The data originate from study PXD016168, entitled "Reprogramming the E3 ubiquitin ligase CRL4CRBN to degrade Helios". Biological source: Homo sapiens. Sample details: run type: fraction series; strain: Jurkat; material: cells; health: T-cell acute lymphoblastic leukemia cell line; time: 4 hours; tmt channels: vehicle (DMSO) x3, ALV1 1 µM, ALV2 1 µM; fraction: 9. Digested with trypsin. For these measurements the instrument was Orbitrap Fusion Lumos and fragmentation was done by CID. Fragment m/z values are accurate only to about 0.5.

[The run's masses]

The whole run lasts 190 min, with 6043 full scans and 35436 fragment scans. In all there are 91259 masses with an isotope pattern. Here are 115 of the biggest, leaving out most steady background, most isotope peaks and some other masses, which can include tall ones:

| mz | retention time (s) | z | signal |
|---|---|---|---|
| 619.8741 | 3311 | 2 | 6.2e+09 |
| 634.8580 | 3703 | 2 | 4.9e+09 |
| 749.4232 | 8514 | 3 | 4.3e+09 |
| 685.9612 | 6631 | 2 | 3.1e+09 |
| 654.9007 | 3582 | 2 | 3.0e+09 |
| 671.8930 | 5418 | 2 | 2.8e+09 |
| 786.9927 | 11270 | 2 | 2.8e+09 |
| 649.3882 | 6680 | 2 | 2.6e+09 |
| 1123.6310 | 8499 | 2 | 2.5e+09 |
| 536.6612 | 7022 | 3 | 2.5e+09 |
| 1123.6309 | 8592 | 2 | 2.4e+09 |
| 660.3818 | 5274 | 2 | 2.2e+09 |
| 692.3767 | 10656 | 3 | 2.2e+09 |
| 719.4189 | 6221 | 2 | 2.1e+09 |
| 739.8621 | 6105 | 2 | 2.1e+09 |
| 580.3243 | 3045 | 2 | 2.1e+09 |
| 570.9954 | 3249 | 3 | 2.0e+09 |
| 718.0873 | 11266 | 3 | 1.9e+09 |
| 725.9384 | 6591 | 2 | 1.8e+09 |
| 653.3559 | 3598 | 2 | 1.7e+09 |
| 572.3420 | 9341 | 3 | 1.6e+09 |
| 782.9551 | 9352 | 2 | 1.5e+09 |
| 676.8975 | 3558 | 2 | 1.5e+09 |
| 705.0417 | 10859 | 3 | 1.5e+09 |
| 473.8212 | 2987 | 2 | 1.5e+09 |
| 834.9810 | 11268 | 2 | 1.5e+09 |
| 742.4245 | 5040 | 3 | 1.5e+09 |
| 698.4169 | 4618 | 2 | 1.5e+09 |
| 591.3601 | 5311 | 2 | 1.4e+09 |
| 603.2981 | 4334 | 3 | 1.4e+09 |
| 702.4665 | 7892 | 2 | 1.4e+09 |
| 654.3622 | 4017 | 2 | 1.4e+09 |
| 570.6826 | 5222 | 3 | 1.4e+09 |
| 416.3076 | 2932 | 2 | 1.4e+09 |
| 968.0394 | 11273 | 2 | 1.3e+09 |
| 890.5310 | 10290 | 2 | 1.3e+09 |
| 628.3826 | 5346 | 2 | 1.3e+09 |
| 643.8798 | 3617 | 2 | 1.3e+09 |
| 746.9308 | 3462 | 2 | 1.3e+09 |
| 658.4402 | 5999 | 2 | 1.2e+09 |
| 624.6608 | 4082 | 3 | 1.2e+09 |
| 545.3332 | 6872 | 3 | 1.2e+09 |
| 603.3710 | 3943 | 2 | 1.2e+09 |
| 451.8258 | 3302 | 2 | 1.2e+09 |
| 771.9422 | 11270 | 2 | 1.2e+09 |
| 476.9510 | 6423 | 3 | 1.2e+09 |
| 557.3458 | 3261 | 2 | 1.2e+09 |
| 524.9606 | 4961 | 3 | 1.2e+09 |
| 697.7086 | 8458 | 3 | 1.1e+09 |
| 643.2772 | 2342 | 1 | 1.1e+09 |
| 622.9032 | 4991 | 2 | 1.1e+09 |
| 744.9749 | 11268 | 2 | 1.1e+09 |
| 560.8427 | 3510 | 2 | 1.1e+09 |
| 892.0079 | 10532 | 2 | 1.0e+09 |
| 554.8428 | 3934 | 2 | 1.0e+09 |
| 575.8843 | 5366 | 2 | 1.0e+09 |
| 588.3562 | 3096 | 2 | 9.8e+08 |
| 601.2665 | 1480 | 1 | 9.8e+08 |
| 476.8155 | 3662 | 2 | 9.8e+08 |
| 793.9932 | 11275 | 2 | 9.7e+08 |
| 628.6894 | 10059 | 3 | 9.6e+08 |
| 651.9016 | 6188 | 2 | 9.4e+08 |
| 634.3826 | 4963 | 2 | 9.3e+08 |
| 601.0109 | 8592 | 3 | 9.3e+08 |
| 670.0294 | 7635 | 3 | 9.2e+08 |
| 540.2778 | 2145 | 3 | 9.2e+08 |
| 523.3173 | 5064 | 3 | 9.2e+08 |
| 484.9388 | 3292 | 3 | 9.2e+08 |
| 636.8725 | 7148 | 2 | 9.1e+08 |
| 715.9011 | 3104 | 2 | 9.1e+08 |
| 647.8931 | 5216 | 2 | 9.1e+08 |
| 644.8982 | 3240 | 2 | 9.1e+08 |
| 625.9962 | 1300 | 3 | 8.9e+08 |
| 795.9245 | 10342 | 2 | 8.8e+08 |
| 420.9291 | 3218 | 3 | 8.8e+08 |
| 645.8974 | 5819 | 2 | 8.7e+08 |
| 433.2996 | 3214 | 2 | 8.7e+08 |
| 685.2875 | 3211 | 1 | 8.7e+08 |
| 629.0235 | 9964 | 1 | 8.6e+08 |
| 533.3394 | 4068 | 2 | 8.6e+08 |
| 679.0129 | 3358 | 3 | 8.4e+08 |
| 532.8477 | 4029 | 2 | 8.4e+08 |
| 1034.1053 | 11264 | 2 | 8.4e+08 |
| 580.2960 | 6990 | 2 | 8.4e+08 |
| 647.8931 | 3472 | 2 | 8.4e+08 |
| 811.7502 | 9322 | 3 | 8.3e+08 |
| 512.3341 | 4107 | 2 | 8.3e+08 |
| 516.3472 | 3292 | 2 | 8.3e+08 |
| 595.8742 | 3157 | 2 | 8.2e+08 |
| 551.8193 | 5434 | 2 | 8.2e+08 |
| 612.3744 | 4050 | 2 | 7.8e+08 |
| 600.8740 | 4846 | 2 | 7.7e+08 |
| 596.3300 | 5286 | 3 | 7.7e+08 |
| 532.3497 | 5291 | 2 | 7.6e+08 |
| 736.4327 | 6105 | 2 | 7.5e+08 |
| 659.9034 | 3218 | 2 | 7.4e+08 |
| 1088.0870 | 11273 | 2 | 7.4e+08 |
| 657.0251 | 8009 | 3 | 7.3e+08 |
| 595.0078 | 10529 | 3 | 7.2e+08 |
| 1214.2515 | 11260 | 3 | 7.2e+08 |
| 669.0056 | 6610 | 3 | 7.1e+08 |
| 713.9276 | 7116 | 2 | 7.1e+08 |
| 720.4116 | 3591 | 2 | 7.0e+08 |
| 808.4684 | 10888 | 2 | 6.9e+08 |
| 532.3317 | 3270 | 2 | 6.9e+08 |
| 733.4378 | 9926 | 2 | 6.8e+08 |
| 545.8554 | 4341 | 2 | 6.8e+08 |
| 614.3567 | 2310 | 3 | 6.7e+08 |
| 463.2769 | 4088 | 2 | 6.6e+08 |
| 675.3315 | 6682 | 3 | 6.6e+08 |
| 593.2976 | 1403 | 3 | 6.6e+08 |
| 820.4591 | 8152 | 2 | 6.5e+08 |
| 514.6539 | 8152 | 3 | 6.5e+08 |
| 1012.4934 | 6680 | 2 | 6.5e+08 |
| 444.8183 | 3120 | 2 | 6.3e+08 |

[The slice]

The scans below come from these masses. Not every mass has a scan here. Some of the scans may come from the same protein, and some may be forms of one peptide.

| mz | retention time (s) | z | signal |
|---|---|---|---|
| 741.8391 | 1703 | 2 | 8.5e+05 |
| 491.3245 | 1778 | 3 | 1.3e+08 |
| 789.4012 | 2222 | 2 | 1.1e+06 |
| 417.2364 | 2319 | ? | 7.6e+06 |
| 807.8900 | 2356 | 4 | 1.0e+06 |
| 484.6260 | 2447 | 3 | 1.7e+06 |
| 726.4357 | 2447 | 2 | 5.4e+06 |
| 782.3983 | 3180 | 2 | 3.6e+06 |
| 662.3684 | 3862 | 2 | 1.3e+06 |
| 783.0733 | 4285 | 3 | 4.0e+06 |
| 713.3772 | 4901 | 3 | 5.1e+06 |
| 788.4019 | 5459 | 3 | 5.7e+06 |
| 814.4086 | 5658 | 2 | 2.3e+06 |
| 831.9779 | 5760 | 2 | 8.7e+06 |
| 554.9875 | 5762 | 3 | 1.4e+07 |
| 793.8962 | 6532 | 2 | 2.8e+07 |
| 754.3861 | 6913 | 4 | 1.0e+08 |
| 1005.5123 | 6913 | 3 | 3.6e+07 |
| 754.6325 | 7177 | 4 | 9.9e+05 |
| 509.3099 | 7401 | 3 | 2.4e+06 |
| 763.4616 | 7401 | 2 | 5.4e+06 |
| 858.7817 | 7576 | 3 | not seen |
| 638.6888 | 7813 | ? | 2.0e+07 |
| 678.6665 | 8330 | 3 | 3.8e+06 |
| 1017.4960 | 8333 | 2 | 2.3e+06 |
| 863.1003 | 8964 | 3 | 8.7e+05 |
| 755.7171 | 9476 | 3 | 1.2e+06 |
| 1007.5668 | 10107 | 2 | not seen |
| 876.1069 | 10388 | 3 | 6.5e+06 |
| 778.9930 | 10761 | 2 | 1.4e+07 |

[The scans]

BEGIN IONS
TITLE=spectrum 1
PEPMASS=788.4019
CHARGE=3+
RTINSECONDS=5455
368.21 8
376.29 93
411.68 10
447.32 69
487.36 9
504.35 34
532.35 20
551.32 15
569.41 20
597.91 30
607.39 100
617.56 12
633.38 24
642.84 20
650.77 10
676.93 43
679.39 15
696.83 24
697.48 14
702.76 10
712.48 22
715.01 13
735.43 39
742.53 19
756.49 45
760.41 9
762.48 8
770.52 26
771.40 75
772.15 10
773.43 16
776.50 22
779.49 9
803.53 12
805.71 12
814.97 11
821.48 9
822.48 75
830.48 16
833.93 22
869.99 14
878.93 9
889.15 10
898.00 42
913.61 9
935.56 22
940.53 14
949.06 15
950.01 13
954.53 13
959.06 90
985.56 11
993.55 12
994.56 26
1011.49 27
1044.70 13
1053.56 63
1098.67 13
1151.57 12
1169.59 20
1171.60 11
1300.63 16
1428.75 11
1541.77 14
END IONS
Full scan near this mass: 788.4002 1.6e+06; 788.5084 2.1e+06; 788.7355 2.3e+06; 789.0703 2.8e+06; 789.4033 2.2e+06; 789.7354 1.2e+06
Rank 1: ASVPTIQDQASAMQLSQC[Carbamidomethyl]AK[TMT6plex]
Confidence: near certain
Protein: Talin-1 (TLN1, Q9Y490)
Fragment matches:
- y(4)++, 368.21
- y(1)+, 376.29
- y(2)+, 447.32
- y(7)++, 532.35
- b(6)-H2O+, 551.32
- b(6)+, 569.41
- y(8)++, 597.91
- y(3)+, 607.39
- y(9)++, 633.38
- b(13)++, 650.77
- y(10)++, 676.93
- b(7)-H2O+, 679.39
- b(7)+, 697.48
- y(11)++, 712.48
- b(14)++, 715.01
- y(4)+, 735.43
- b(15)-H2O++, 762.48
- b(15)++, 771.40
- y(12)++, 776.50
- b(16)++, 814.97
- y(5)+, 822.48
- y(13)++, 833.93
- b(17)-H2O++, 869.99
- b(17)++, 878.93
- y(14)-H2O++, 889.15
- y(14)++, 898.00
- y(6)+, 935.56
- b(9)+, 940.53
- y(15)++, 954.53
- b(18)++, 959.06
- b(19)-H2O++, 985.56
- b(10)-H2O+, 993.55
- b(19)++, 994.56
- b(10)+, 1011.49
- y(17)-H2O++, 1044.70
- y(17)++, 1053.56
- b(11)+, 1098.67
- b(12)-H2O+, 1151.57
- b(12)+, 1169.59
- b(13)+, 1300.63
- b(14)+, 1428.75
- b(15)+, 1541.77

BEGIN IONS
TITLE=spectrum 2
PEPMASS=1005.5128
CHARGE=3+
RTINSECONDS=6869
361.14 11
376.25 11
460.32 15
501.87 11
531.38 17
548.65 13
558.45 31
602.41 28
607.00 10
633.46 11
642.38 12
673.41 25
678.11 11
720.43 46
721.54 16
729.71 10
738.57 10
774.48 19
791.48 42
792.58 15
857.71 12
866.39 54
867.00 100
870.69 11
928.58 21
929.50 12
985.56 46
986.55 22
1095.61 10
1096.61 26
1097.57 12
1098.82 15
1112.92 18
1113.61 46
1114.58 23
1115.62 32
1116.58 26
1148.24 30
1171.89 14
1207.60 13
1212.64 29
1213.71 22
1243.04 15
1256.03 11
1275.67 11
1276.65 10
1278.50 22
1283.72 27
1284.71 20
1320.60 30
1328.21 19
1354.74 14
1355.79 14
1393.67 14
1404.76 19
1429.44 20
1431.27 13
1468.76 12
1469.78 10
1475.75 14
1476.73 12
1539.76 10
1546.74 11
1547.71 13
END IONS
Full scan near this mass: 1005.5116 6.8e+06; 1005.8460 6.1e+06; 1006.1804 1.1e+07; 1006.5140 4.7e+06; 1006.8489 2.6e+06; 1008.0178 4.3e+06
Rank 1: [TMT6plex]-MVAAATNNLC[Carbamidomethyl]EAANAAVQGHASQEK[TMT6plex]
Confidence: near certain
Protein: Talin-1 (TLN1, Q9Y490)
Fragment matches:
- b(1)+ or y(4)++, 361.14
- y(1)+, 376.25
- b(2)+, 460.32
- b(3)+, 531.38
- b(9)++, 558.45
- b(4)+, 602.41
- y(9)++, 607.00
- y(3)+, 633.46
- y(10)++, 642.38
- b(5)+, 673.41
- y(11)++, 678.11
- y(4)+, 720.43
- y(4)+ M+1, 721.54
- b(12)++, 738.57
- b(6)+, 774.48
- y(5)+, 791.48
- y(5)+ M+1, 792.58
- b(15)++, 866.39
- y(15)++, 870.69
- y(6)+, 928.58
- y(6)+ M+1, 929.50
- y(7)+, 985.56
- y(7)+ M+1, 986.55
- y(8)-H2O+, 1095.61
- y(8)-NH3+, 1096.61
- y(8)-NH3+ M+1, 1097.57
- y(8)+, 1113.61
- y(8)+ M+1, 1114.58
- b(9)+, 1115.62
- b(9)+ M+1, 1116.58
- b(21)++, 1148.24
- y(20)++, 1171.89
- y(9)+, 1212.64
- y(9)+ M+1, 1213.71
- b(10)+, 1275.67
- b(10)+ M+1, 1276.65
- y(23)++, 1278.50
- y(10)+, 1283.72
- y(10)+ M+1, 1284.71
- b(24)++, 1320.60
- y(11)+, 1354.74
- y(11)+ M+1, 1355.79
- b(11)+, 1404.76
- y(12)+, 1468.76
- y(12)+ M+1, 1469.78
- b(12)+, 1475.75
- b(12)+ M+1, 1476.73
- y(13)+, 1539.76
- b(13)+, 1546.74
- b(13)+ M+1, 1547.71

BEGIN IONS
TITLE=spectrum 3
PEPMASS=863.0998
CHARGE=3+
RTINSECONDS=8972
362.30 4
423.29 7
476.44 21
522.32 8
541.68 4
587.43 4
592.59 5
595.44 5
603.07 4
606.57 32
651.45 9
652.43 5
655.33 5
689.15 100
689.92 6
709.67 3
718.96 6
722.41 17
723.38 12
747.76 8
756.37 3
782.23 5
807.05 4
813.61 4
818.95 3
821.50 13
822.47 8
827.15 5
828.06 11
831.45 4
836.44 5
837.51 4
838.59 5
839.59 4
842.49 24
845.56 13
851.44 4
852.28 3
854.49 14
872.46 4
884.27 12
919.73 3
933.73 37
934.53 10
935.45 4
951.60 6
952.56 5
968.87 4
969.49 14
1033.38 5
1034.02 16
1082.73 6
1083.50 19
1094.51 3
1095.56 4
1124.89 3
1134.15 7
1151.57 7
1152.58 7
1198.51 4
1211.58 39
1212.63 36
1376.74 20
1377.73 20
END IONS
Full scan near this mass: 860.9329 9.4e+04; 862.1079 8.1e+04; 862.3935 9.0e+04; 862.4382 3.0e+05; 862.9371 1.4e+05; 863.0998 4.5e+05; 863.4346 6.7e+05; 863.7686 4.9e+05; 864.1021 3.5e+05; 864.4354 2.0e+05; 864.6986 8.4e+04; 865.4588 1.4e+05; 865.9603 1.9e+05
Rank 1: [TMT6plex]-HEVQLDMEPQGC[Carbamidomethyl]LVAEVTFR
Confidence: near certain
Protein: Serine/threonine-protein kinase N1 (PKN1, Q16512)
Fragment matches:
- y(3)+, 423.29
- b(6)++, 476.44
- y(4)+, 522.32
- b(3)+, 595.44
- b(8)++, 606.57
- y(5)+, 651.45
- y(5)+ M+1, 652.43
- y(12)++, 689.15
- b(10)++, 718.96
- y(6)+, 722.41
- b(11)++, 747.76
- y(7)+, 821.50
- y(7)+ M+1, 822.47
- b(5)+, 836.44
- b(5)+ M+1, 837.51
- b(13)++, 884.27
- b(14)++, 933.73
- b(6)+, 951.60
- b(6)+ M+1, 952.56
- b(17)++, 1083.50
- y(9)+, 1094.51
- y(10)+, 1151.57
- b(8)+, 1211.58
- b(8)+ M+1, 1212.63
- y(12)+, 1376.74
- y(12)+ M+1, 1377.73

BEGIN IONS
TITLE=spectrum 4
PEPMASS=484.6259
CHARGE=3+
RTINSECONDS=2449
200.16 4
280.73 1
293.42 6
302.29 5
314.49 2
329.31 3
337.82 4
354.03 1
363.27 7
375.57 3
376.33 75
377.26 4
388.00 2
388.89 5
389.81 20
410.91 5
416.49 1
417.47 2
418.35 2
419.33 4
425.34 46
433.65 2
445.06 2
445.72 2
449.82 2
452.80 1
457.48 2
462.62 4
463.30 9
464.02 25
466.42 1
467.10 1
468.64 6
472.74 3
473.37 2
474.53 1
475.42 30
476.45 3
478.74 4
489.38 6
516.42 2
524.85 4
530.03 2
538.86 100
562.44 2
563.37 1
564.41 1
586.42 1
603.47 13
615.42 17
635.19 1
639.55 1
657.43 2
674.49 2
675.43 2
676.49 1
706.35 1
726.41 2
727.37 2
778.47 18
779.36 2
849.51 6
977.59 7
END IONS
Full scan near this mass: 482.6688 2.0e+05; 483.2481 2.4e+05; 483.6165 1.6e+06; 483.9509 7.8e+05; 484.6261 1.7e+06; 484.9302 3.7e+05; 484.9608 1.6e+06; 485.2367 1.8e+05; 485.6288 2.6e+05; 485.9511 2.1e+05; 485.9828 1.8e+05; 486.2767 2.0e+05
Rank 1: [TMT6plex]-QGTVYAQVK[TMT6plex]
Confidence: near certain
Protein: Mitochondrial import inner membrane translocase subunit Tim21 (TIMM21, Q9BVV7)
Fragment matches:
- y(3)++, 302.29
- y(4)++, 337.82
- y(1)+, 376.33
- y(1)+ M+1, 377.26
- b(5)++, 389.81
- y(5)++, 419.33
- b(6)++, 425.34
- y(2)+, 475.42
- y(2)+ M+1, 476.45
- b(7)++, 489.38
- b(8)++, 538.86
- y(3)+, 603.47
- b(4)+, 615.42
- y(4)+, 674.49
- b(5)+, 778.47
- b(5)+ M+1, 779.36
- b(6)+, 849.51
- b(7)+, 977.59

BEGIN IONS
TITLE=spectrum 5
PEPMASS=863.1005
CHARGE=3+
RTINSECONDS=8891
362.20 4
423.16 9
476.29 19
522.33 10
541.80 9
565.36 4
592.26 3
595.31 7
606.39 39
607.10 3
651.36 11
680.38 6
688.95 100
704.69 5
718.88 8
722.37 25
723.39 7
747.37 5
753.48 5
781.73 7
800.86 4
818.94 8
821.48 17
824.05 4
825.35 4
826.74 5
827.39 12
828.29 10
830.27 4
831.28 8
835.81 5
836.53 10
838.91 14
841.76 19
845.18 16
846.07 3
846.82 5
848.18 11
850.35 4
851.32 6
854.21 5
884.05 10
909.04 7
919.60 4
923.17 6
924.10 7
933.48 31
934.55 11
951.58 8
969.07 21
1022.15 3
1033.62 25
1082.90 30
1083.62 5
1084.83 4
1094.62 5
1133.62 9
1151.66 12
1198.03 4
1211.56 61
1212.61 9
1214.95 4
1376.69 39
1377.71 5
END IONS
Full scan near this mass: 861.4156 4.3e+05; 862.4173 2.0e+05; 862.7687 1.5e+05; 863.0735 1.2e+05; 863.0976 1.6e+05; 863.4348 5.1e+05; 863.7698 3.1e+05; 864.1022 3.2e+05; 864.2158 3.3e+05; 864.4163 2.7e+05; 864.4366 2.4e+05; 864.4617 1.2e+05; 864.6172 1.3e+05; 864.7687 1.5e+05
Same precursor as scan 3. Shared peaks include scan 3's y(4)+, y(5)+, y(6)+, y(7)+, y(9)+, y(10)+, y(12)+ and y(12)++.
Rank 1: [TMT6plex]-HEVQLDMEPQGC[Carbamidomethyl]LVAEVTFR
Confidence: near certain
Protein: Serine/threonine-protein kinase N1 (PKN1, Q16512)
Fragment matches:
- y(3)+, 423.16
- b(6)++, 476.29
- y(4)+, 522.33
- b(7)++, 541.80
- b(3)+, 595.31
- b(8)++, 606.39
- y(5)+, 651.36
- y(12)++, 688.95
- b(10)++, 718.88
- y(6)+, 722.37
- b(11)++, 747.37
- y(13)++, 753.48
- y(7)+, 821.48
- b(12)++, 827.39
- b(5)+, 836.53
- b(13)++, 884.05
- y(8)+, 934.55
- b(6)+, 951.58
- b(15)++, 969.07
- b(16)++, 1033.62
- b(17)++, 1082.90
- y(9)+, 1094.62
- b(18)++ or y(10)-H2O+, 1133.62
- y(10)+, 1151.66
- b(8)+, 1211.56
- b(8)+ M+1, 1212.61
- y(12)+, 1376.69
- y(12)+ M+1, 1377.71

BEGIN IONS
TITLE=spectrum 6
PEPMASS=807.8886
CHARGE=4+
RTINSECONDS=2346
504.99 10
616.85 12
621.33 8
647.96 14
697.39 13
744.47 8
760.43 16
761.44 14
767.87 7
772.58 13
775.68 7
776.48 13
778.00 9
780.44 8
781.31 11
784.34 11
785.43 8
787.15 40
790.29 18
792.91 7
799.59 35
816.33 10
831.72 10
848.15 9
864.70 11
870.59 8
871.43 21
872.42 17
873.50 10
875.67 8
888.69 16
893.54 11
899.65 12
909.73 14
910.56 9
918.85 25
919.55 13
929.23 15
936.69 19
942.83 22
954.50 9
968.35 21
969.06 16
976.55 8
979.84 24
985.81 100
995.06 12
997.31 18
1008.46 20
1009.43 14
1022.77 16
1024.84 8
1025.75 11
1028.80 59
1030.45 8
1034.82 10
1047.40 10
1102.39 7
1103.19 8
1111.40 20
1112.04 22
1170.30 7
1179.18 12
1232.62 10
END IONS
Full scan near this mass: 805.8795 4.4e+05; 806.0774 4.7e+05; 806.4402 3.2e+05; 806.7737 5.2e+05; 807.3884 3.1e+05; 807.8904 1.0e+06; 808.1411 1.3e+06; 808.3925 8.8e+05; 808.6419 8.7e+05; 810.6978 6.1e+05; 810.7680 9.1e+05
Rank 1: no confident match

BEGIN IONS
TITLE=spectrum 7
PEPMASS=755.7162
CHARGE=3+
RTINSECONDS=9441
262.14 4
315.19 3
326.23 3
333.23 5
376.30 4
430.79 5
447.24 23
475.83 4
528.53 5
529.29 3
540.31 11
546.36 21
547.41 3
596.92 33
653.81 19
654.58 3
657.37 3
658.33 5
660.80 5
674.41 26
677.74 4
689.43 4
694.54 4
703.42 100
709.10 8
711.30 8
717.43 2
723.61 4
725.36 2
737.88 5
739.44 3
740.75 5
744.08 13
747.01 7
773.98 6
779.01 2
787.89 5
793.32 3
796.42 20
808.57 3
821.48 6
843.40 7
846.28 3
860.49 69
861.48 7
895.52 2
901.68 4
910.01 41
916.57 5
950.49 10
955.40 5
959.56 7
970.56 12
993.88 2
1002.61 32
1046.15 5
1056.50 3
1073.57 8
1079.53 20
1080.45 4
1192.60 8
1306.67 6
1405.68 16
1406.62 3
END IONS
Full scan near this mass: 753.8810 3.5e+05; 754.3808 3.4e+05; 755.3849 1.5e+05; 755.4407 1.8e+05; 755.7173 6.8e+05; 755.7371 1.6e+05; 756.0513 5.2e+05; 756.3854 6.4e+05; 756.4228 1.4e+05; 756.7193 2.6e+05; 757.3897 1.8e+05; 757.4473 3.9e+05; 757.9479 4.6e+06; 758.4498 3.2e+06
Rank 1: [TMT6plex]-ALDEYEELNVWQVNASR
Confidence: near certain
Protein: DNA replication licensing factor MCM7 (MCM7, P33993)
Fragment matches:
- y(2)+, 262.14
- y(3)-H2O+, 315.19
- y(3)+, 333.23
- y(7)++, 430.79
- y(4)+, 447.24
- b(7)++, 540.31
- y(5)+, 546.36
- y(5)+ M+1, 547.41
- b(8)++, 596.92
- b(9)++, 653.81
- y(6)-NH3+, 657.37
- y(6)+, 674.41
- b(10)++, 703.42
- b(11)++, 796.42
- b(5)+, 821.48
- y(7)-NH3+, 843.40
- y(7)+, 860.49
- y(7)+ M+1, 861.48
- b(13)++, 910.01
- b(6)+, 950.49
- y(8)+, 959.56
- b(15)++, 1002.61
- b(16)++, 1046.15
- y(9)-NH3+, 1056.50
- y(9)+, 1073.57
- b(7)+, 1079.53
- b(7)+ M+1, 1080.45
- b(8)+, 1192.60
- b(9)+, 1306.67
- b(10)+, 1405.68
- b(10)+ M+1, 1406.62

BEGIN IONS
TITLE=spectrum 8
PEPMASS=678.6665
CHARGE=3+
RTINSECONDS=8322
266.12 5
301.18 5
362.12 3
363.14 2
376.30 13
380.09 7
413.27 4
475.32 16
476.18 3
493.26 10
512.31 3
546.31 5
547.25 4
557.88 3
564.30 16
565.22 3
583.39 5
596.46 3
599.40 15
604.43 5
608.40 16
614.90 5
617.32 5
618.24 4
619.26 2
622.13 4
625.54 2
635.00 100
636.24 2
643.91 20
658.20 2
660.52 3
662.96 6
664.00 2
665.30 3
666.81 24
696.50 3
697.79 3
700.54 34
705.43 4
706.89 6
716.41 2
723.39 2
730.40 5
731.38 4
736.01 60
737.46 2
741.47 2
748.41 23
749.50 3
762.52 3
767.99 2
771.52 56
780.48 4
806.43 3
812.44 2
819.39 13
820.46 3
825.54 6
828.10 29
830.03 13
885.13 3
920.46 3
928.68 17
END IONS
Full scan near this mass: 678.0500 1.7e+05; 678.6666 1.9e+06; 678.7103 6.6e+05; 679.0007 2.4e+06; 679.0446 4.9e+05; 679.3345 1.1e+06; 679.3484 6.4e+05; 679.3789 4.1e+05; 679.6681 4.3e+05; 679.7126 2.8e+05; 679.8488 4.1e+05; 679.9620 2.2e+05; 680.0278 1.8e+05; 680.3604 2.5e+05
Rank 1: [TMT6plex]-APGQLEC[Carbamidomethyl]ETAIAALNSC[Carbamidomethyl]
Confidence: near certain
Protein: Talin-1 (TLN1, Q9Y490)
Fragment matches:
- y(2)+, 266.12
- b(1)+, 301.18
- y(3)-H2O+, 362.12
- y(3)+, 380.09
- y(4)-H2O+, 475.32
- y(4)+, 493.26
- y(5)-H2O+, 546.31
- y(5)+, 564.30
- y(5)+ M+1, 565.22
- b(4)+, 583.39
- b(9)-H2O++, 599.40
- b(9)++, 608.40
- y(6)-H2O+, 617.32
- b(10)-H2O++, 635.00
- b(10)++, 643.91
- b(5)+, 696.50
- b(11)++, 700.54
- y(7)-H2O+, 730.40
- b(12)++, 736.01
- y(7)+, 748.41
- y(7)+ M+1, 749.50
- b(13)++, 771.52
- y(8)+, 819.39
- y(8)+ M+1, 820.46
- b(6)+, 825.54
- b(14)++, 828.10
- y(9)+, 920.46
- b(16)++, 928.68

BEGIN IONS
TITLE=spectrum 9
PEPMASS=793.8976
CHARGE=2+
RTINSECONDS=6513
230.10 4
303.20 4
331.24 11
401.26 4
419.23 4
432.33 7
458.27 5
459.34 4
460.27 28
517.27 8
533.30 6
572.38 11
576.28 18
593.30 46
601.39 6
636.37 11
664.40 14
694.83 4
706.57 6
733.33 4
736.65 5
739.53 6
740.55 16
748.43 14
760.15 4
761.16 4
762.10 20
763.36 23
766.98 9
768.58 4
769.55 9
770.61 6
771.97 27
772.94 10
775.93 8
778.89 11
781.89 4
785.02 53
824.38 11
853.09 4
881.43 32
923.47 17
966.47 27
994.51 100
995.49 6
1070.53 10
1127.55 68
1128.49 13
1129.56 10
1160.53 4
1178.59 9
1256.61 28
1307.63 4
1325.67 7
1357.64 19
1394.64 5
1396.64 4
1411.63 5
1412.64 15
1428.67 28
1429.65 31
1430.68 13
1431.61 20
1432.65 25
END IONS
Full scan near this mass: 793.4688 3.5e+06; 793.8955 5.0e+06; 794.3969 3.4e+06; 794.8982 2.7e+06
Rank 1: [TMT6plex]-TEGFC[Carbamidomethyl]GLPSFSR
Confidence: near certain
Protein: Alpha-ketoglutarate-dependent dioxygenase alkB homolog 4 (ALKBH4, Q9NXW9)
Fragment matches:
- a(1)+, 303.20
- b(1)+, 331.24
- a(2)+, 432.33
- b(2)+, 460.27
- b(3)+, 517.27
- y(5)-NH3+, 576.28
- y(5)+, 593.30
- a(4)+, 636.37
- b(4)+, 664.40
- y(7)+, 763.36
- parent-H2O++, 785.02
- b(5)+, 824.38
- b(6)+, 881.43
- y(8)+, 923.47
- a(7)+, 966.47
- b(7)+, 994.51
- b(7)+ M+1, 995.49
- y(9)+, 1070.53
- y(10)+, 1127.55
- y(10)+ M+1, 1128.49
- b(9)-H2O+, 1160.53
- b(9)+, 1178.59
- y(11)+, 1256.61
- b(10)-H2O+, 1307.63
- b(10)+, 1325.67
- b(11)-H2O+, 1394.64
- b(11)+, 1412.64

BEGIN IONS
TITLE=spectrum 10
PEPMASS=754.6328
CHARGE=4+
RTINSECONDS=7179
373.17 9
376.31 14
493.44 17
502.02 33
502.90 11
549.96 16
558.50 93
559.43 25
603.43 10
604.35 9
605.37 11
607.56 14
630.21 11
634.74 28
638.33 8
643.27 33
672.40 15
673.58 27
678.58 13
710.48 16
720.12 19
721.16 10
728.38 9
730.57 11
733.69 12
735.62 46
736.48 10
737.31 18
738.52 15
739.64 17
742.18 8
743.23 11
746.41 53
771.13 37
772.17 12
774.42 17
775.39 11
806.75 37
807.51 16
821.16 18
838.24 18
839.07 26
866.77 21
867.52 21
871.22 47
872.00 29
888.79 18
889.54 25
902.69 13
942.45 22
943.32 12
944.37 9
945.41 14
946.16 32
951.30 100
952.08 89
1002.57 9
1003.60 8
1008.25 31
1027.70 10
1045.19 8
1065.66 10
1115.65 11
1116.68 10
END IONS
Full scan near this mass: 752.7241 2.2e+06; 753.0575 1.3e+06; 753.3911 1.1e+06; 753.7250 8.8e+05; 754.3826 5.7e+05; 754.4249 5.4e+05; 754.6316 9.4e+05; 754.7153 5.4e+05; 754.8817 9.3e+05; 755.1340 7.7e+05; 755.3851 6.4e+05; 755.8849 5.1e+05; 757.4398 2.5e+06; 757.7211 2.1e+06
Rank 1: [TMT6plex]-MVAAATNNLC[Carbamidomethyl]EAANAAVQGHASQ[Deamidated]EK[TMT6plex]
Confidence: toss-up
Other possibilities: [TMT6plex]-MVAAATNNLC[Carbamidomethyl]EAAN[Deamidated]AAVQGHASQEK[TMT6plex] (long shot); [TMT6plex]-MVAAATNNLC[Carbamidomethyl]EAANAAVQ[Deamidated]GHASQEK[TMT6plex] (long shot)
Protein: Talin-1 (TLN1, Q9Y490)
Fragment matches under the best match:
- y(1)+, 376.31
- y(3)+ or y(16)+++, 634.74
- y(10)++, 643.27
- b(5)+, 673.58
- y(12)++, 735.62
- y(13)++, 771.13
- y(14)++, 806.75
- b(15)++, 866.77
- y(15)++, 871.22
- b(7)+, 888.79
- y(16)++, 951.30

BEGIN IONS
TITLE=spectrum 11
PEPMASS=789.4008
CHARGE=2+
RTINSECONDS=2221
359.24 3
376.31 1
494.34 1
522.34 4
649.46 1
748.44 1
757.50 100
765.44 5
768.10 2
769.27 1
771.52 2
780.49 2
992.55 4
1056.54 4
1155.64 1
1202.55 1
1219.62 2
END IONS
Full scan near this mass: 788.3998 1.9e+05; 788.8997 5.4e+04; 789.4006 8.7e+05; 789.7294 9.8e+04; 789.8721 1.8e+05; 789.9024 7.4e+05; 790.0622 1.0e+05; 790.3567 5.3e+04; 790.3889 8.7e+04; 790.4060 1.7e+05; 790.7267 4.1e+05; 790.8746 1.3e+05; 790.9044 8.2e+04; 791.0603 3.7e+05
Rank 1: [TMT6plex]-EYPM[Oxidation]YSGEK[TMT6plex]
Confidence: very likely
Protein: All-trans-retinol 13,14-reductase (RETSAT, Q6NUM9)
Fragment matches:
- y(1)+, 376.31
- a(2)+, 494.34
- b(2)+, 522.34
- b(4)-H2O+, 748.44
- parent-H2O++, 780.49
- y(7)+, 1056.54

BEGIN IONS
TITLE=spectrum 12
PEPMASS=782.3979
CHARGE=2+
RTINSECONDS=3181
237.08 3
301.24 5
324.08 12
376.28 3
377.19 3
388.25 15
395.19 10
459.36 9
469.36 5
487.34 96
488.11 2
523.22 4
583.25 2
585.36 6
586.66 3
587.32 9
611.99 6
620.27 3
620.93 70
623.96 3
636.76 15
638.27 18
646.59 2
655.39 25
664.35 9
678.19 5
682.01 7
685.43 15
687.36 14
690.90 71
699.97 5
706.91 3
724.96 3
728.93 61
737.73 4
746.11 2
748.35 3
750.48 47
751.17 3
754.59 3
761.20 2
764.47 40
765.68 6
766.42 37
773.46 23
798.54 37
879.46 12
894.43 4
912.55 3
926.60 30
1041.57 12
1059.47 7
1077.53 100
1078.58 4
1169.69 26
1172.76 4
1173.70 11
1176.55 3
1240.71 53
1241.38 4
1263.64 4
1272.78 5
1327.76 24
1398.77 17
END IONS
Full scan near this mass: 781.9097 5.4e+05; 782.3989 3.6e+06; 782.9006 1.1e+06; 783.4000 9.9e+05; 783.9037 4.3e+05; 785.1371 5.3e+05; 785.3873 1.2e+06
Rank 1: [TMT6plex]-ASVPTIQDQASAM[Oxidation]
Confidence: near certain
Protein: Talin-1 (TLN1, Q9Y490)
Fragment matches:
- y(2)+, 237.08
- b(1)+, 301.24
- y(3)+, 324.08
- y(4)-H2O+, 377.19
- b(2)+, 388.25
- y(4)+, 395.19
- a(3)+, 459.36
- b(3)-H2O+, 469.36
- b(3)+, 487.34
- y(5)+, 523.22
- y(6)-H2O+, 620.27
- y(6)+, 638.27
- b(5)+, 685.43
- y(7)-H2O+, 748.35
- y(7)+, 766.42
- parent-H2O++, 773.46
- b(6)+, 798.54
- y(8)+, 879.46
- b(7)+, 926.60
- b(8)+, 1041.57
- y(10)-H2O+, 1059.47
- y(10)+, 1077.53
- y(10)+ M+1, 1078.58
- b(9)+, 1169.69
- y(11)+, 1176.55
- b(10)+, 1240.71
- y(12)+, 1263.64
- b(11)+, 1327.76
- b(12)+, 1398.77

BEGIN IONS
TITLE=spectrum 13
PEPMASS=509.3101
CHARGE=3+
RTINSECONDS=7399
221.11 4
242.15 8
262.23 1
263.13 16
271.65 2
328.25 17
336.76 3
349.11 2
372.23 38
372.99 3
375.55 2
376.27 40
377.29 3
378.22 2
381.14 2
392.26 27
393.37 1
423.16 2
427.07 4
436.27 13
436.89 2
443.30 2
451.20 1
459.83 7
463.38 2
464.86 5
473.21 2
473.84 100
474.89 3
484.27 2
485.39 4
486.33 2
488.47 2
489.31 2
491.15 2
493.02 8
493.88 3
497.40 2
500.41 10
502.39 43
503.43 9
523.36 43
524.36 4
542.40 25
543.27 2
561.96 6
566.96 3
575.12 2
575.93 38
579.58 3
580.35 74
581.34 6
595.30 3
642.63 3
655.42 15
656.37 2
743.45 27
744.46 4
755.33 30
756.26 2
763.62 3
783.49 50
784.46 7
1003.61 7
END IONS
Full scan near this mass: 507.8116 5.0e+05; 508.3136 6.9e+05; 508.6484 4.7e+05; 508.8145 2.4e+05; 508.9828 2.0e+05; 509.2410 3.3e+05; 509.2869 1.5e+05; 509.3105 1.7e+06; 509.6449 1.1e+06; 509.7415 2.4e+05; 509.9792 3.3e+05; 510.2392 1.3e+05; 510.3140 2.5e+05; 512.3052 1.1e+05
Rank 1: [TMT6plex]-NVVLQYGFK[TMT6plex]
Confidence: near certain
Protein: Carnosine N-methyltransferase (CARNMT1, Q8N4J0)
Fragment matches:
- b(4)++, 328.25
- y(4)++, 372.23
- y(1)+, 376.27
- y(1)+ M+1, 377.29
- b(5)++, 392.26
- y(5)++, 436.27
- b(2)+, 443.30
- b(6)-H2O++, 464.86
- b(6)++, 473.84
- y(6)++, 493.02
- b(7)++, 502.39
- y(2)+, 523.36
- b(3)+, 542.40
- b(3)+ M+1, 543.27
- b(8)++, 575.93
- y(3)+, 580.35
- y(3)+ M+1, 581.34
- b(4)+, 655.42
- b(4)+ M+1, 656.37
- y(4)+, 743.45
- y(4)+ M+1, 744.46
- b(5)+, 783.49
- b(5)+ M+1, 784.46
- b(7)+, 1003.61

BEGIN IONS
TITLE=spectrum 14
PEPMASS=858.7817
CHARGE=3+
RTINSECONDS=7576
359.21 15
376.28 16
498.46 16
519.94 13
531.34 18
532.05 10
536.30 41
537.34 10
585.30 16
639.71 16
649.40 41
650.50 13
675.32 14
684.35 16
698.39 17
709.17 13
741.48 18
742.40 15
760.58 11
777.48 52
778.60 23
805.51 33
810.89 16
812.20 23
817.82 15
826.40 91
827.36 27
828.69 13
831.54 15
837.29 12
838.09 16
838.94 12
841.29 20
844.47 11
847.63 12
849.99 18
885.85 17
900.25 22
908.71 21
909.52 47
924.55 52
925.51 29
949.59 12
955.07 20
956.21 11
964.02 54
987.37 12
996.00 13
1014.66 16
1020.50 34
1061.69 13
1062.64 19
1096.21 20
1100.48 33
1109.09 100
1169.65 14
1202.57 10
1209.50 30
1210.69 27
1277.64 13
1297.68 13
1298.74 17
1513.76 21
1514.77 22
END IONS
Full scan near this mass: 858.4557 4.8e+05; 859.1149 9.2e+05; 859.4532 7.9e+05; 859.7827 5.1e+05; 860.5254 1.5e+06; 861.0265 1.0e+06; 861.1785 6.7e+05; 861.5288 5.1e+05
Rank 1: [TMT6plex]-EPEIQETLQSEHFQLC[Carbamidomethyl]K[TMT6plex]
Confidence: near certain
Protein: Syntaxin-binding protein 5 (STXBP5, Q5T5C0)
Fragment matches:
- b(1)+, 359.21
- y(1)+, 376.28
- y(6)++, 531.34
- y(2)+, 536.30
- y(2)+ M+1, 537.34
- b(3)+, 585.30
- y(3)+, 649.40
- y(3)+ M+1, 650.50
- b(4)+, 698.39
- y(4)+, 777.48
- y(4)+ M+1, 778.60
- y(11)++, 810.89
- b(5)+ or b(12)++, 826.40
- y(5)+, 924.55
- y(5)+ M+1, 925.51
- y(14)++, 996.00
- b(15)++, 1020.50
- y(6)+, 1061.69
- b(16)++, 1100.48
- b(8)+, 1169.65
- y(8)+, 1277.64
- b(9)+, 1297.68
- b(11)+, 1513.76
- b(11)+ M+1, 1514.77

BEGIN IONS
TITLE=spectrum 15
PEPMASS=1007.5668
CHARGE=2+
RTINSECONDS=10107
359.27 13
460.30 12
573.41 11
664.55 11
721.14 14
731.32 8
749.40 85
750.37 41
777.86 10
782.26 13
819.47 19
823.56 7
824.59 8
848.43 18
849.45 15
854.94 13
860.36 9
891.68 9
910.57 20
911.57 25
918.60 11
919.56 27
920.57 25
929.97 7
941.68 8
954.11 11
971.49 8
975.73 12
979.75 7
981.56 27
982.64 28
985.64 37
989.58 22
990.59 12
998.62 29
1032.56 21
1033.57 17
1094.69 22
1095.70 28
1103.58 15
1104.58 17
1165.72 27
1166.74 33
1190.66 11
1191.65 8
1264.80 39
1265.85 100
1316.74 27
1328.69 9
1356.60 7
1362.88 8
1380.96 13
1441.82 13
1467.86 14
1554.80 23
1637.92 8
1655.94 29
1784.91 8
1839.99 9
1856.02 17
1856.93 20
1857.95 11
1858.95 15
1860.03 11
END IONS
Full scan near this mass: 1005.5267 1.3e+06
Rank 1: [TMT6plex]-ETSSDVALASHILTALR at M+1
Confidence: near certain
Protein: DNA fragmentation factor subunit alpha (DFFA, O00273)
Fragment matches:
- y(3)+ or b(1)+, 359.27
- b(2)+ or y(4)+, 460.30
- y(5)+, 573.41
- b(11)++, 664.55
- b(12)++, 721.14
- b(5)-H2O+, 731.32
- b(5)+, 749.40
- b(5)+ M+1, 750.37
- y(7)+, 823.56
- b(6)+, 848.43
- y(8)+, 910.57
- b(7)+, 919.56
- y(9)+, 981.56
- b(8)+, 1032.56
- b(8)+ M+1, 1033.57
- y(10)+, 1094.69
- b(9)+, 1103.58
- y(11)+, 1165.72
- b(10)+, 1190.66
- b(10)+ M+1, 1191.65
- y(12)+, 1264.80
- y(13)-NH3+, 1362.88

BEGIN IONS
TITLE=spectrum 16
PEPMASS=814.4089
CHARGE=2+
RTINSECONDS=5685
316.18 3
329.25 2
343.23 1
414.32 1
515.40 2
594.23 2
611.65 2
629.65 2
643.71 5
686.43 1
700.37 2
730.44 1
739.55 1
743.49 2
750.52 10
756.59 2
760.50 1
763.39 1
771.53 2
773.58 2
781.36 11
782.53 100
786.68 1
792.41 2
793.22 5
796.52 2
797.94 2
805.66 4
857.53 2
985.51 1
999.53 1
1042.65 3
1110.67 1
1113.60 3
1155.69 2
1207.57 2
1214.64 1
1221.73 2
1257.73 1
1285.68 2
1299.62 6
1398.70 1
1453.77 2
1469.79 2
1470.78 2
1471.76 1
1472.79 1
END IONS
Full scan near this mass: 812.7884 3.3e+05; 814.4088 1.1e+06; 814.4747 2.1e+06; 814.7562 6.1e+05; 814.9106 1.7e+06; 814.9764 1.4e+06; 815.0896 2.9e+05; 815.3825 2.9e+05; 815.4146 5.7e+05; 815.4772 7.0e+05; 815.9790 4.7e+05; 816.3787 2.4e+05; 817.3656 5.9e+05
Rank 1: [TMT6plex]-VWNTSTC[Carbamidomethyl]EFVR
Confidence: very likely
Protein: F-box/WD repeat-containing protein 1A (BTRC, Q9Y297)
Fragment matches:
- parent-H2O++, 805.66
- y(9)+, 1113.60
- b(8)+, 1207.57
- y(10)+, 1299.62
- b(10)+, 1453.77

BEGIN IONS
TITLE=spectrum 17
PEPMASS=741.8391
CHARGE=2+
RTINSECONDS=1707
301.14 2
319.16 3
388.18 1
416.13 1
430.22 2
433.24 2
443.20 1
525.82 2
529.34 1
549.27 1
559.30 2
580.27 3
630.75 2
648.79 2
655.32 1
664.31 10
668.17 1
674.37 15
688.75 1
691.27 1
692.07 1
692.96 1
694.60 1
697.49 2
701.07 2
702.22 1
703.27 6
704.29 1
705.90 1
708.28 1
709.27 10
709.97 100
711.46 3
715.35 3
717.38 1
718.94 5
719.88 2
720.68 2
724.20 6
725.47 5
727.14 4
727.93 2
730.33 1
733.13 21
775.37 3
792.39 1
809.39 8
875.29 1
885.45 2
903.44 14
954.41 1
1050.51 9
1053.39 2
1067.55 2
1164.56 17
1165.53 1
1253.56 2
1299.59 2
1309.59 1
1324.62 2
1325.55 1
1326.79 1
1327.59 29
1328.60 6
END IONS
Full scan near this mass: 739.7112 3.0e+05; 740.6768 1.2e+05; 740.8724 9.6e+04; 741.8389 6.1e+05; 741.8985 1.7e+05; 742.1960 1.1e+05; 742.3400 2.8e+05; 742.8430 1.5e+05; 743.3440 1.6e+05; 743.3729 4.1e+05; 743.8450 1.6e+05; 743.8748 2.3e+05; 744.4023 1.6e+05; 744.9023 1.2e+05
Rank 1: [TMT6plex]-AEEDTQFNYH
Confidence: near certain
Protein: Structural maintenance of chromosomes protein 1A (SMC1A, Q14683)
Fragment matches:
- y(2)+, 319.16
- b(2)+, 430.22
- y(3)+, 433.24
- b(3)+, 559.30
- y(4)+, 580.27
- b(4)+, 674.37
- parent-H2O++, 733.13
- b(5)+, 775.37
- y(6)+, 809.39
- b(6)+, 903.44
- b(7)+, 1050.51
- b(8)+, 1164.56
- a(9)+, 1299.59
- b(9)+, 1327.59
- b(9)+ M+1, 1328.60

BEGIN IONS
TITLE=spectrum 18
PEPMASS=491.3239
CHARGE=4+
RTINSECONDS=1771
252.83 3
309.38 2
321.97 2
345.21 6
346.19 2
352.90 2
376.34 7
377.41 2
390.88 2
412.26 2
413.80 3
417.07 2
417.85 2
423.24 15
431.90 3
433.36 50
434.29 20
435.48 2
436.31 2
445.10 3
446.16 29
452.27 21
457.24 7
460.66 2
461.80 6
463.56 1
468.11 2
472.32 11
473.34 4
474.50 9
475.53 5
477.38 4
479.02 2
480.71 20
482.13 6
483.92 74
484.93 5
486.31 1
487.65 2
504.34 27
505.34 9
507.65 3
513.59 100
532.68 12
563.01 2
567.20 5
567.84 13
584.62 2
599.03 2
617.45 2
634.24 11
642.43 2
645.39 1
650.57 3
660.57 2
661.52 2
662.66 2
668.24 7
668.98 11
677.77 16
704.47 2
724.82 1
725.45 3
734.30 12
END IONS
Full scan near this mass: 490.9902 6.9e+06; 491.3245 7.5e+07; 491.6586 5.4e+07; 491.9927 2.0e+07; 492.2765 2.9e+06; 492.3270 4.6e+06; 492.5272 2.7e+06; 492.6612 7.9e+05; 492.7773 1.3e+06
Rank 1: unassigned

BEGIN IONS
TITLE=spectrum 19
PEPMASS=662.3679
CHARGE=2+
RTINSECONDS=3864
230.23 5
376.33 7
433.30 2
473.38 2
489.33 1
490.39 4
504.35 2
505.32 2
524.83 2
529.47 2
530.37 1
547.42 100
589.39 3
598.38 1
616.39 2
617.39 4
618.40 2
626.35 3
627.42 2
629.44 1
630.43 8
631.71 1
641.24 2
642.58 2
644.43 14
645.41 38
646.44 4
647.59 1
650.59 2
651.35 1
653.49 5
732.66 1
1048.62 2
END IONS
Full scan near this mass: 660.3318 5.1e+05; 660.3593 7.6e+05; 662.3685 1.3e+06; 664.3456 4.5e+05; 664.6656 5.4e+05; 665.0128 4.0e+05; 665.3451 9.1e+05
Rank 1: no confident match

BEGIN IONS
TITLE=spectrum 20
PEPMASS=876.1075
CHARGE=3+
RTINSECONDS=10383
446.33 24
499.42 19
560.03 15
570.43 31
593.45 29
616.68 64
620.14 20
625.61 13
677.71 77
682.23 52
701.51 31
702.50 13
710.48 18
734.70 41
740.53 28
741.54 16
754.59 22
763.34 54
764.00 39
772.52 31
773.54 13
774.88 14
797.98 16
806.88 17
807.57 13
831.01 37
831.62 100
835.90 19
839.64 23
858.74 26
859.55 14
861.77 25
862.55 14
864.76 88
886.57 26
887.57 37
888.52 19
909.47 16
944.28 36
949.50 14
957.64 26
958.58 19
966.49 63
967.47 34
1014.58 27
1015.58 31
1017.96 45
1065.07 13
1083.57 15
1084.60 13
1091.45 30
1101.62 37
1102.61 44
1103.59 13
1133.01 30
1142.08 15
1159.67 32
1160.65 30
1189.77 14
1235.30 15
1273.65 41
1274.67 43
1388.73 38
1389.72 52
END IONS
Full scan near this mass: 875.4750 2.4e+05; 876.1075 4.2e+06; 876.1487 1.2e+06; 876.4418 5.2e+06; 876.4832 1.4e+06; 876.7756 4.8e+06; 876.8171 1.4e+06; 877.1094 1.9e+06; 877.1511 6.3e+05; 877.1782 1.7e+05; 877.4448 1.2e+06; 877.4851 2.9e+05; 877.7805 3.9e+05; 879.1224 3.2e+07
Rank 1: [TMT6plex]-GLVAMANAGSHDNGSQFFFTLGR
Confidence: near certain
Protein: Spliceosome-associated protein CWC27 homolog (CWC27, Q6UX04)
Fragment matches:
- y(4)+, 446.33
- b(3)+, 499.42
- b(4)+, 570.43
- y(5)+, 593.45
- b(11)++, 620.14
- b(12)++, 677.71
- b(5)+, 701.51
- b(5)+ M+1, 702.50
- b(13)++, 734.70
- y(6)+, 740.53
- y(6)+ M+1, 741.54
- y(13)++ or b(14)++, 763.34
- b(6)+, 772.52
- b(6)+ M+1, 773.54
- y(14)++ or b(15)++, 806.88
- b(7)+, 886.57
- y(7)+, 887.57
- y(7)+ M+1, 888.52
- b(17)++, 944.28
- b(8)+, 957.64
- b(8)+ M+1, 958.58
- b(9)+, 1014.58
- y(8)+, 1015.58
- b(18)++, 1017.96
- b(10)-H2O+, 1083.57
- b(19)++, 1091.45
- b(10)+, 1101.62
- y(9)+, 1102.61
- y(9)+ M+1, 1103.59
- y(10)+, 1159.67
- y(11)+, 1273.65
- y(12)+, 1388.73

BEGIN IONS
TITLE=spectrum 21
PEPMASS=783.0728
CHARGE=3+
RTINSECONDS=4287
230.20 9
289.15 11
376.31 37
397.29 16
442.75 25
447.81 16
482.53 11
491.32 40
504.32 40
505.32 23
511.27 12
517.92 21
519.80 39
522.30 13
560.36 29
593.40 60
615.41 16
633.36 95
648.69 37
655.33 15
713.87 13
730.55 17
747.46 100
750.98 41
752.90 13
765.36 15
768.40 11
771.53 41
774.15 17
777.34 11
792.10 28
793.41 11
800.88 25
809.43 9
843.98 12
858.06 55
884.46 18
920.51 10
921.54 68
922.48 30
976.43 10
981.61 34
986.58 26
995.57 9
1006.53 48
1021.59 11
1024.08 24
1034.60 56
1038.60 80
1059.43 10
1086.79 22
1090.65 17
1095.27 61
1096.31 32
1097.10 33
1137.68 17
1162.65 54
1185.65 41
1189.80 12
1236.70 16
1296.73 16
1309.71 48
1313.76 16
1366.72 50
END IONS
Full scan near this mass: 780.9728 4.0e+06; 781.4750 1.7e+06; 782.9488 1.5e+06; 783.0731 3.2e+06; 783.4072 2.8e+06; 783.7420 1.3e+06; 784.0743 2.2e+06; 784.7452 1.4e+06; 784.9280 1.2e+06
Rank 1: [TMT6plex]-AGFQC[Carbamidomethyl]QIQFGPHNEQK[TMT6plex]
Confidence: near certain
Protein: Talin-1 (TLN1, Q9Y490)
Fragment matches:
- y(1)+, 376.31
- y(5)++, 442.75
- y(6)++, 491.32
- y(2)+, 504.32
- b(7)++, 517.92
- y(7)++, 519.80
- y(8)++, 593.40
- b(4)-H2O+ or y(3)-H2O+, 615.41
- b(4)+ or y(3)+, 633.36
- b(9)++, 655.33
- y(10)++, 713.87
- y(4)+, 747.46
- parent-H2O+++, 777.34
- b(12)-H2O++, 792.10
- b(5)+, 793.41
- b(12)++, 800.88
- b(13)++ or y(12)++, 858.06
- y(5)+, 884.46
- b(6)+, 921.54
- y(6)+, 981.61
- b(15)++ or y(14)-H2O++, 986.58
- y(14)++, 995.57
- y(7)-NH3+, 1021.59
- y(15)++, 1024.08
- b(7)+, 1034.60
- y(7)+, 1038.60
- b(8)+, 1162.65
- y(8)+, 1185.65
- y(9)-NH3+, 1296.73
- b(9)+, 1309.71
- y(9)+, 1313.76
- b(10)+, 1366.72

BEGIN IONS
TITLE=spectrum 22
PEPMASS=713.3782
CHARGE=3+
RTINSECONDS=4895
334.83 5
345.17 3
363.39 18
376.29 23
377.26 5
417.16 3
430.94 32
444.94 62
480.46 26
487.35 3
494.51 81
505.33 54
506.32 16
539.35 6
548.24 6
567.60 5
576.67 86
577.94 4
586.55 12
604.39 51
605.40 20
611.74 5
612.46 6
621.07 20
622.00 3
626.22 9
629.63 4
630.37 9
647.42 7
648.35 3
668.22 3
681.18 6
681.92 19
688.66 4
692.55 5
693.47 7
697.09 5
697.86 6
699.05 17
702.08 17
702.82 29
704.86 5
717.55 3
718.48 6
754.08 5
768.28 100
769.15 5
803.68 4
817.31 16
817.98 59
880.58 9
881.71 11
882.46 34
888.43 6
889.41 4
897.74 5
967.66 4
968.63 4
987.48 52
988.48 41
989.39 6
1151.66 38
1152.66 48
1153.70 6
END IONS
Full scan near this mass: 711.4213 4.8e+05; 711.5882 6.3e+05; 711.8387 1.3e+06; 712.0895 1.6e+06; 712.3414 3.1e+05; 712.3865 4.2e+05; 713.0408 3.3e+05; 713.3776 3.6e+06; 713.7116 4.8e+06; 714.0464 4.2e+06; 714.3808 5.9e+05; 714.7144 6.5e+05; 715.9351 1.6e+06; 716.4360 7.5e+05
Rank 1: [TMT6plex]-N[Deamidated]GHEGYVPSSYLVEK[TMT6plex]
Confidence: near certain
Protein: Tyrosine-protein kinase ITK/TSK (ITK, Q08881)
Fragment matches:
- b(1)+, 345.17
- b(5)++, 363.39
- y(1)+, 376.29
- y(1)+ M+1, 377.26
- b(6)++, 444.94
- y(2)-H2O+, 487.35
- b(7)++, 494.51
- y(2)+, 505.33
- y(2)+ M+1, 506.32
- b(3)+, 539.35
- y(8)++, 576.67
- b(9)++, 586.55
- y(3)+, 604.39
- y(3)+ M+1, 605.40
- b(10)-H2O++, 621.07
- y(9)++, 626.22
- b(11)-NH3++ or b(11)-H2O++, 702.82
- y(4)+, 717.55
- b(12)++, 768.28
- b(13)++, 817.31
- y(5)+, 880.58
- b(14)++, 881.71
- b(6)+, 888.43
- b(6)+ M+1, 889.41
- y(6)+, 967.66
- b(7)+, 987.48
- b(7)+ M+1, 988.48
- y(8)+, 1151.66

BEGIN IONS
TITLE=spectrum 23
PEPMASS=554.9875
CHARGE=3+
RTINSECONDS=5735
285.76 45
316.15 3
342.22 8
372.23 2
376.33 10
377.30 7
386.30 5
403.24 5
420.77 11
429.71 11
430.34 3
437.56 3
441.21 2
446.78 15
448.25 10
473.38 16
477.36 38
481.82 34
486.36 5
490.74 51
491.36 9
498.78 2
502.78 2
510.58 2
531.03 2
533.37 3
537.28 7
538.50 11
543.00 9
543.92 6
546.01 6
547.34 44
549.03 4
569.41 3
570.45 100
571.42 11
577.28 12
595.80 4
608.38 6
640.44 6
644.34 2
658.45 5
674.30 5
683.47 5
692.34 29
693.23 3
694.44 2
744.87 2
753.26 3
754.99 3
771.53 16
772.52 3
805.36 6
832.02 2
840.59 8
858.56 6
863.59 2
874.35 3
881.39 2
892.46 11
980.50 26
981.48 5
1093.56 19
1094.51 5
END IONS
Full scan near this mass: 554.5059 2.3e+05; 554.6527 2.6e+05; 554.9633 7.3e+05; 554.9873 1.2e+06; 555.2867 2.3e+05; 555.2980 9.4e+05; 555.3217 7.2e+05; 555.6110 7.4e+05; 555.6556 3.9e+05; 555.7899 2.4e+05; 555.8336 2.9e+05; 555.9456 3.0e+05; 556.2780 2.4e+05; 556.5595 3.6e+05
Rank 1: [TMT6plex]-FSNTDSVLPPK[TMT6plex]
Confidence: near certain
Protein: Tyrosyl-DNA phosphodiesterase 1 (TDP1, Q9NUW8)
Fragment matches:
- y(3)++, 285.76
- y(1)+, 376.33
- b(6)++, 441.21
- y(2)+, 473.38
- b(7)-H2O++, 481.82
- b(7)++, 490.74
- b(8)-H2O++, 538.50
- b(8)++, 547.34
- y(3)+, 570.45
- y(3)+ M+1, 571.42
- y(4)+, 683.47
- b(6)+, 881.39
- b(7)+, 980.50
- b(7)+ M+1, 981.48
- b(8)+, 1093.56
- b(8)+ M+1, 1094.51

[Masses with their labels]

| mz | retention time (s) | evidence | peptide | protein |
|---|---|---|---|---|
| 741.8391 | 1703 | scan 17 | [TMT6plex]-AEEDTQFNYH | SMC1A |
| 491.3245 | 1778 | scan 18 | no label | - |
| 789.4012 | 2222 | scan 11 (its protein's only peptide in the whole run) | [TMT6plex]-EYPM[Oxidation]YSGEK[TMT6plex] | RETSAT (rests on one peptide) |
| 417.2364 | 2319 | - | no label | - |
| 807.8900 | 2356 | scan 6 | no label | - |
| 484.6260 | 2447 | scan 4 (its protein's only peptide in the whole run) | [TMT6plex]-QGTVYAQVK[TMT6plex] | TIMM21 (rests on one peptide) |
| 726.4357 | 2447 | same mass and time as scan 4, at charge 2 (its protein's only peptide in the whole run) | [TMT6plex]-QGTVYAQVK[TMT6plex] | TIMM21 (rests on one peptide) |
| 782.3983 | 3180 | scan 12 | [TMT6plex]-ASVPTIQDQASAM[Oxidation] | TLN1 |
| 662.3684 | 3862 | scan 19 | no label | - |
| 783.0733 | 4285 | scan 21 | [TMT6plex]-AGFQC[Carbamidomethyl]QIQFGPHNEQK[TMT6plex] | TLN1 |
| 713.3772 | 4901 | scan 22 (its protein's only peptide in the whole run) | [TMT6plex]-N[Deamidated]GHEGYVPSSYLVEK[TMT6plex] | ITK (rests on one peptide) |
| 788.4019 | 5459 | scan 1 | ASVPTIQDQASAMQLSQC[Carbamidomethyl]AK[TMT6plex] | TLN1 |
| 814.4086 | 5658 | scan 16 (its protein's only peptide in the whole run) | [TMT6plex]-VWNTSTC[Carbamidomethyl]EFVR | BTRC (rests on one peptide) |
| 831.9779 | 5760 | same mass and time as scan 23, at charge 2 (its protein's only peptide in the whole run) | [TMT6plex]-FSNTDSVLPPK[TMT6plex] | TDP1 (rests on one peptide) |
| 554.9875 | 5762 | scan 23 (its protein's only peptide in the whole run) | [TMT6plex]-FSNTDSVLPPK[TMT6plex] | TDP1 (rests on one peptide) |
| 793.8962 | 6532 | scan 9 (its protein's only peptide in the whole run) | [TMT6plex]-TEGFC[Carbamidomethyl]GLPSFSR | ALKBH4 (rests on one peptide) |
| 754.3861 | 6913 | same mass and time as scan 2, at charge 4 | [TMT6plex]-MVAAATNNLC[Carbamidomethyl]EAANAAVQGHASQEK[TMT6plex] | TLN1 |
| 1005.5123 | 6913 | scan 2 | [TMT6plex]-MVAAATNNLC[Carbamidomethyl]EAANAAVQGHASQEK[TMT6plex] | TLN1 |
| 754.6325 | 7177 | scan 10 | [TMT6plex]-MVAAATNNLC[Carbamidomethyl]EAANAAVQGHASQ[Deamidated]EK[TMT6plex] (site uncertain) | TLN1 |
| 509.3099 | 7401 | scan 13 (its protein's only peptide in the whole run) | [TMT6plex]-NVVLQYGFK[TMT6plex] | CARNMT1 (rests on one peptide) |
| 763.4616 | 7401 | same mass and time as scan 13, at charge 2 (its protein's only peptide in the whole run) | [TMT6plex]-NVVLQYGFK[TMT6plex] | CARNMT1 (rests on one peptide) |
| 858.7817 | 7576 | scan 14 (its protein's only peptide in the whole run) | [TMT6plex]-EPEIQETLQSEHFQLC[Carbamidomethyl]K[TMT6plex] | STXBP5 (rests on one peptide) |
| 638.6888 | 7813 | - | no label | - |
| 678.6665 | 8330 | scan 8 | [TMT6plex]-APGQLEC[Carbamidomethyl]ETAIAALNSC[Carbamidomethyl] | TLN1 |
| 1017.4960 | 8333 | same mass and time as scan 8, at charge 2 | [TMT6plex]-APGQLEC[Carbamidomethyl]ETAIAALNSC[Carbamidomethyl] | TLN1 |
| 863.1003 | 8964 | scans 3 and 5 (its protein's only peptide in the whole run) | [TMT6plex]-HEVQLDMEPQGC[Carbamidomethyl]LVAEVTFR | PKN1 (rests on one peptide) |
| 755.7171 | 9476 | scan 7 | [TMT6plex]-ALDEYEELNVWQVNASR | MCM7 |
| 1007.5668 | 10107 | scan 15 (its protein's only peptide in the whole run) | [TMT6plex]-ETSSDVALASHILTALR at M+1 | DFFA (rests on one peptide) |
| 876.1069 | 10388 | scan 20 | [TMT6plex]-GLVAMANAGSHDNGSQFFFTLGR | CWC27 |
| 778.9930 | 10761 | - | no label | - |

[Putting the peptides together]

- Scans 1, 2, 8, 10, 12 and 21: 5 peptides of Talin-1 (TLN1, Q9Y490). These scans cover residues 239-254, 1006-1025, 1655-1671 and 2399-2423 of its 2541 residues.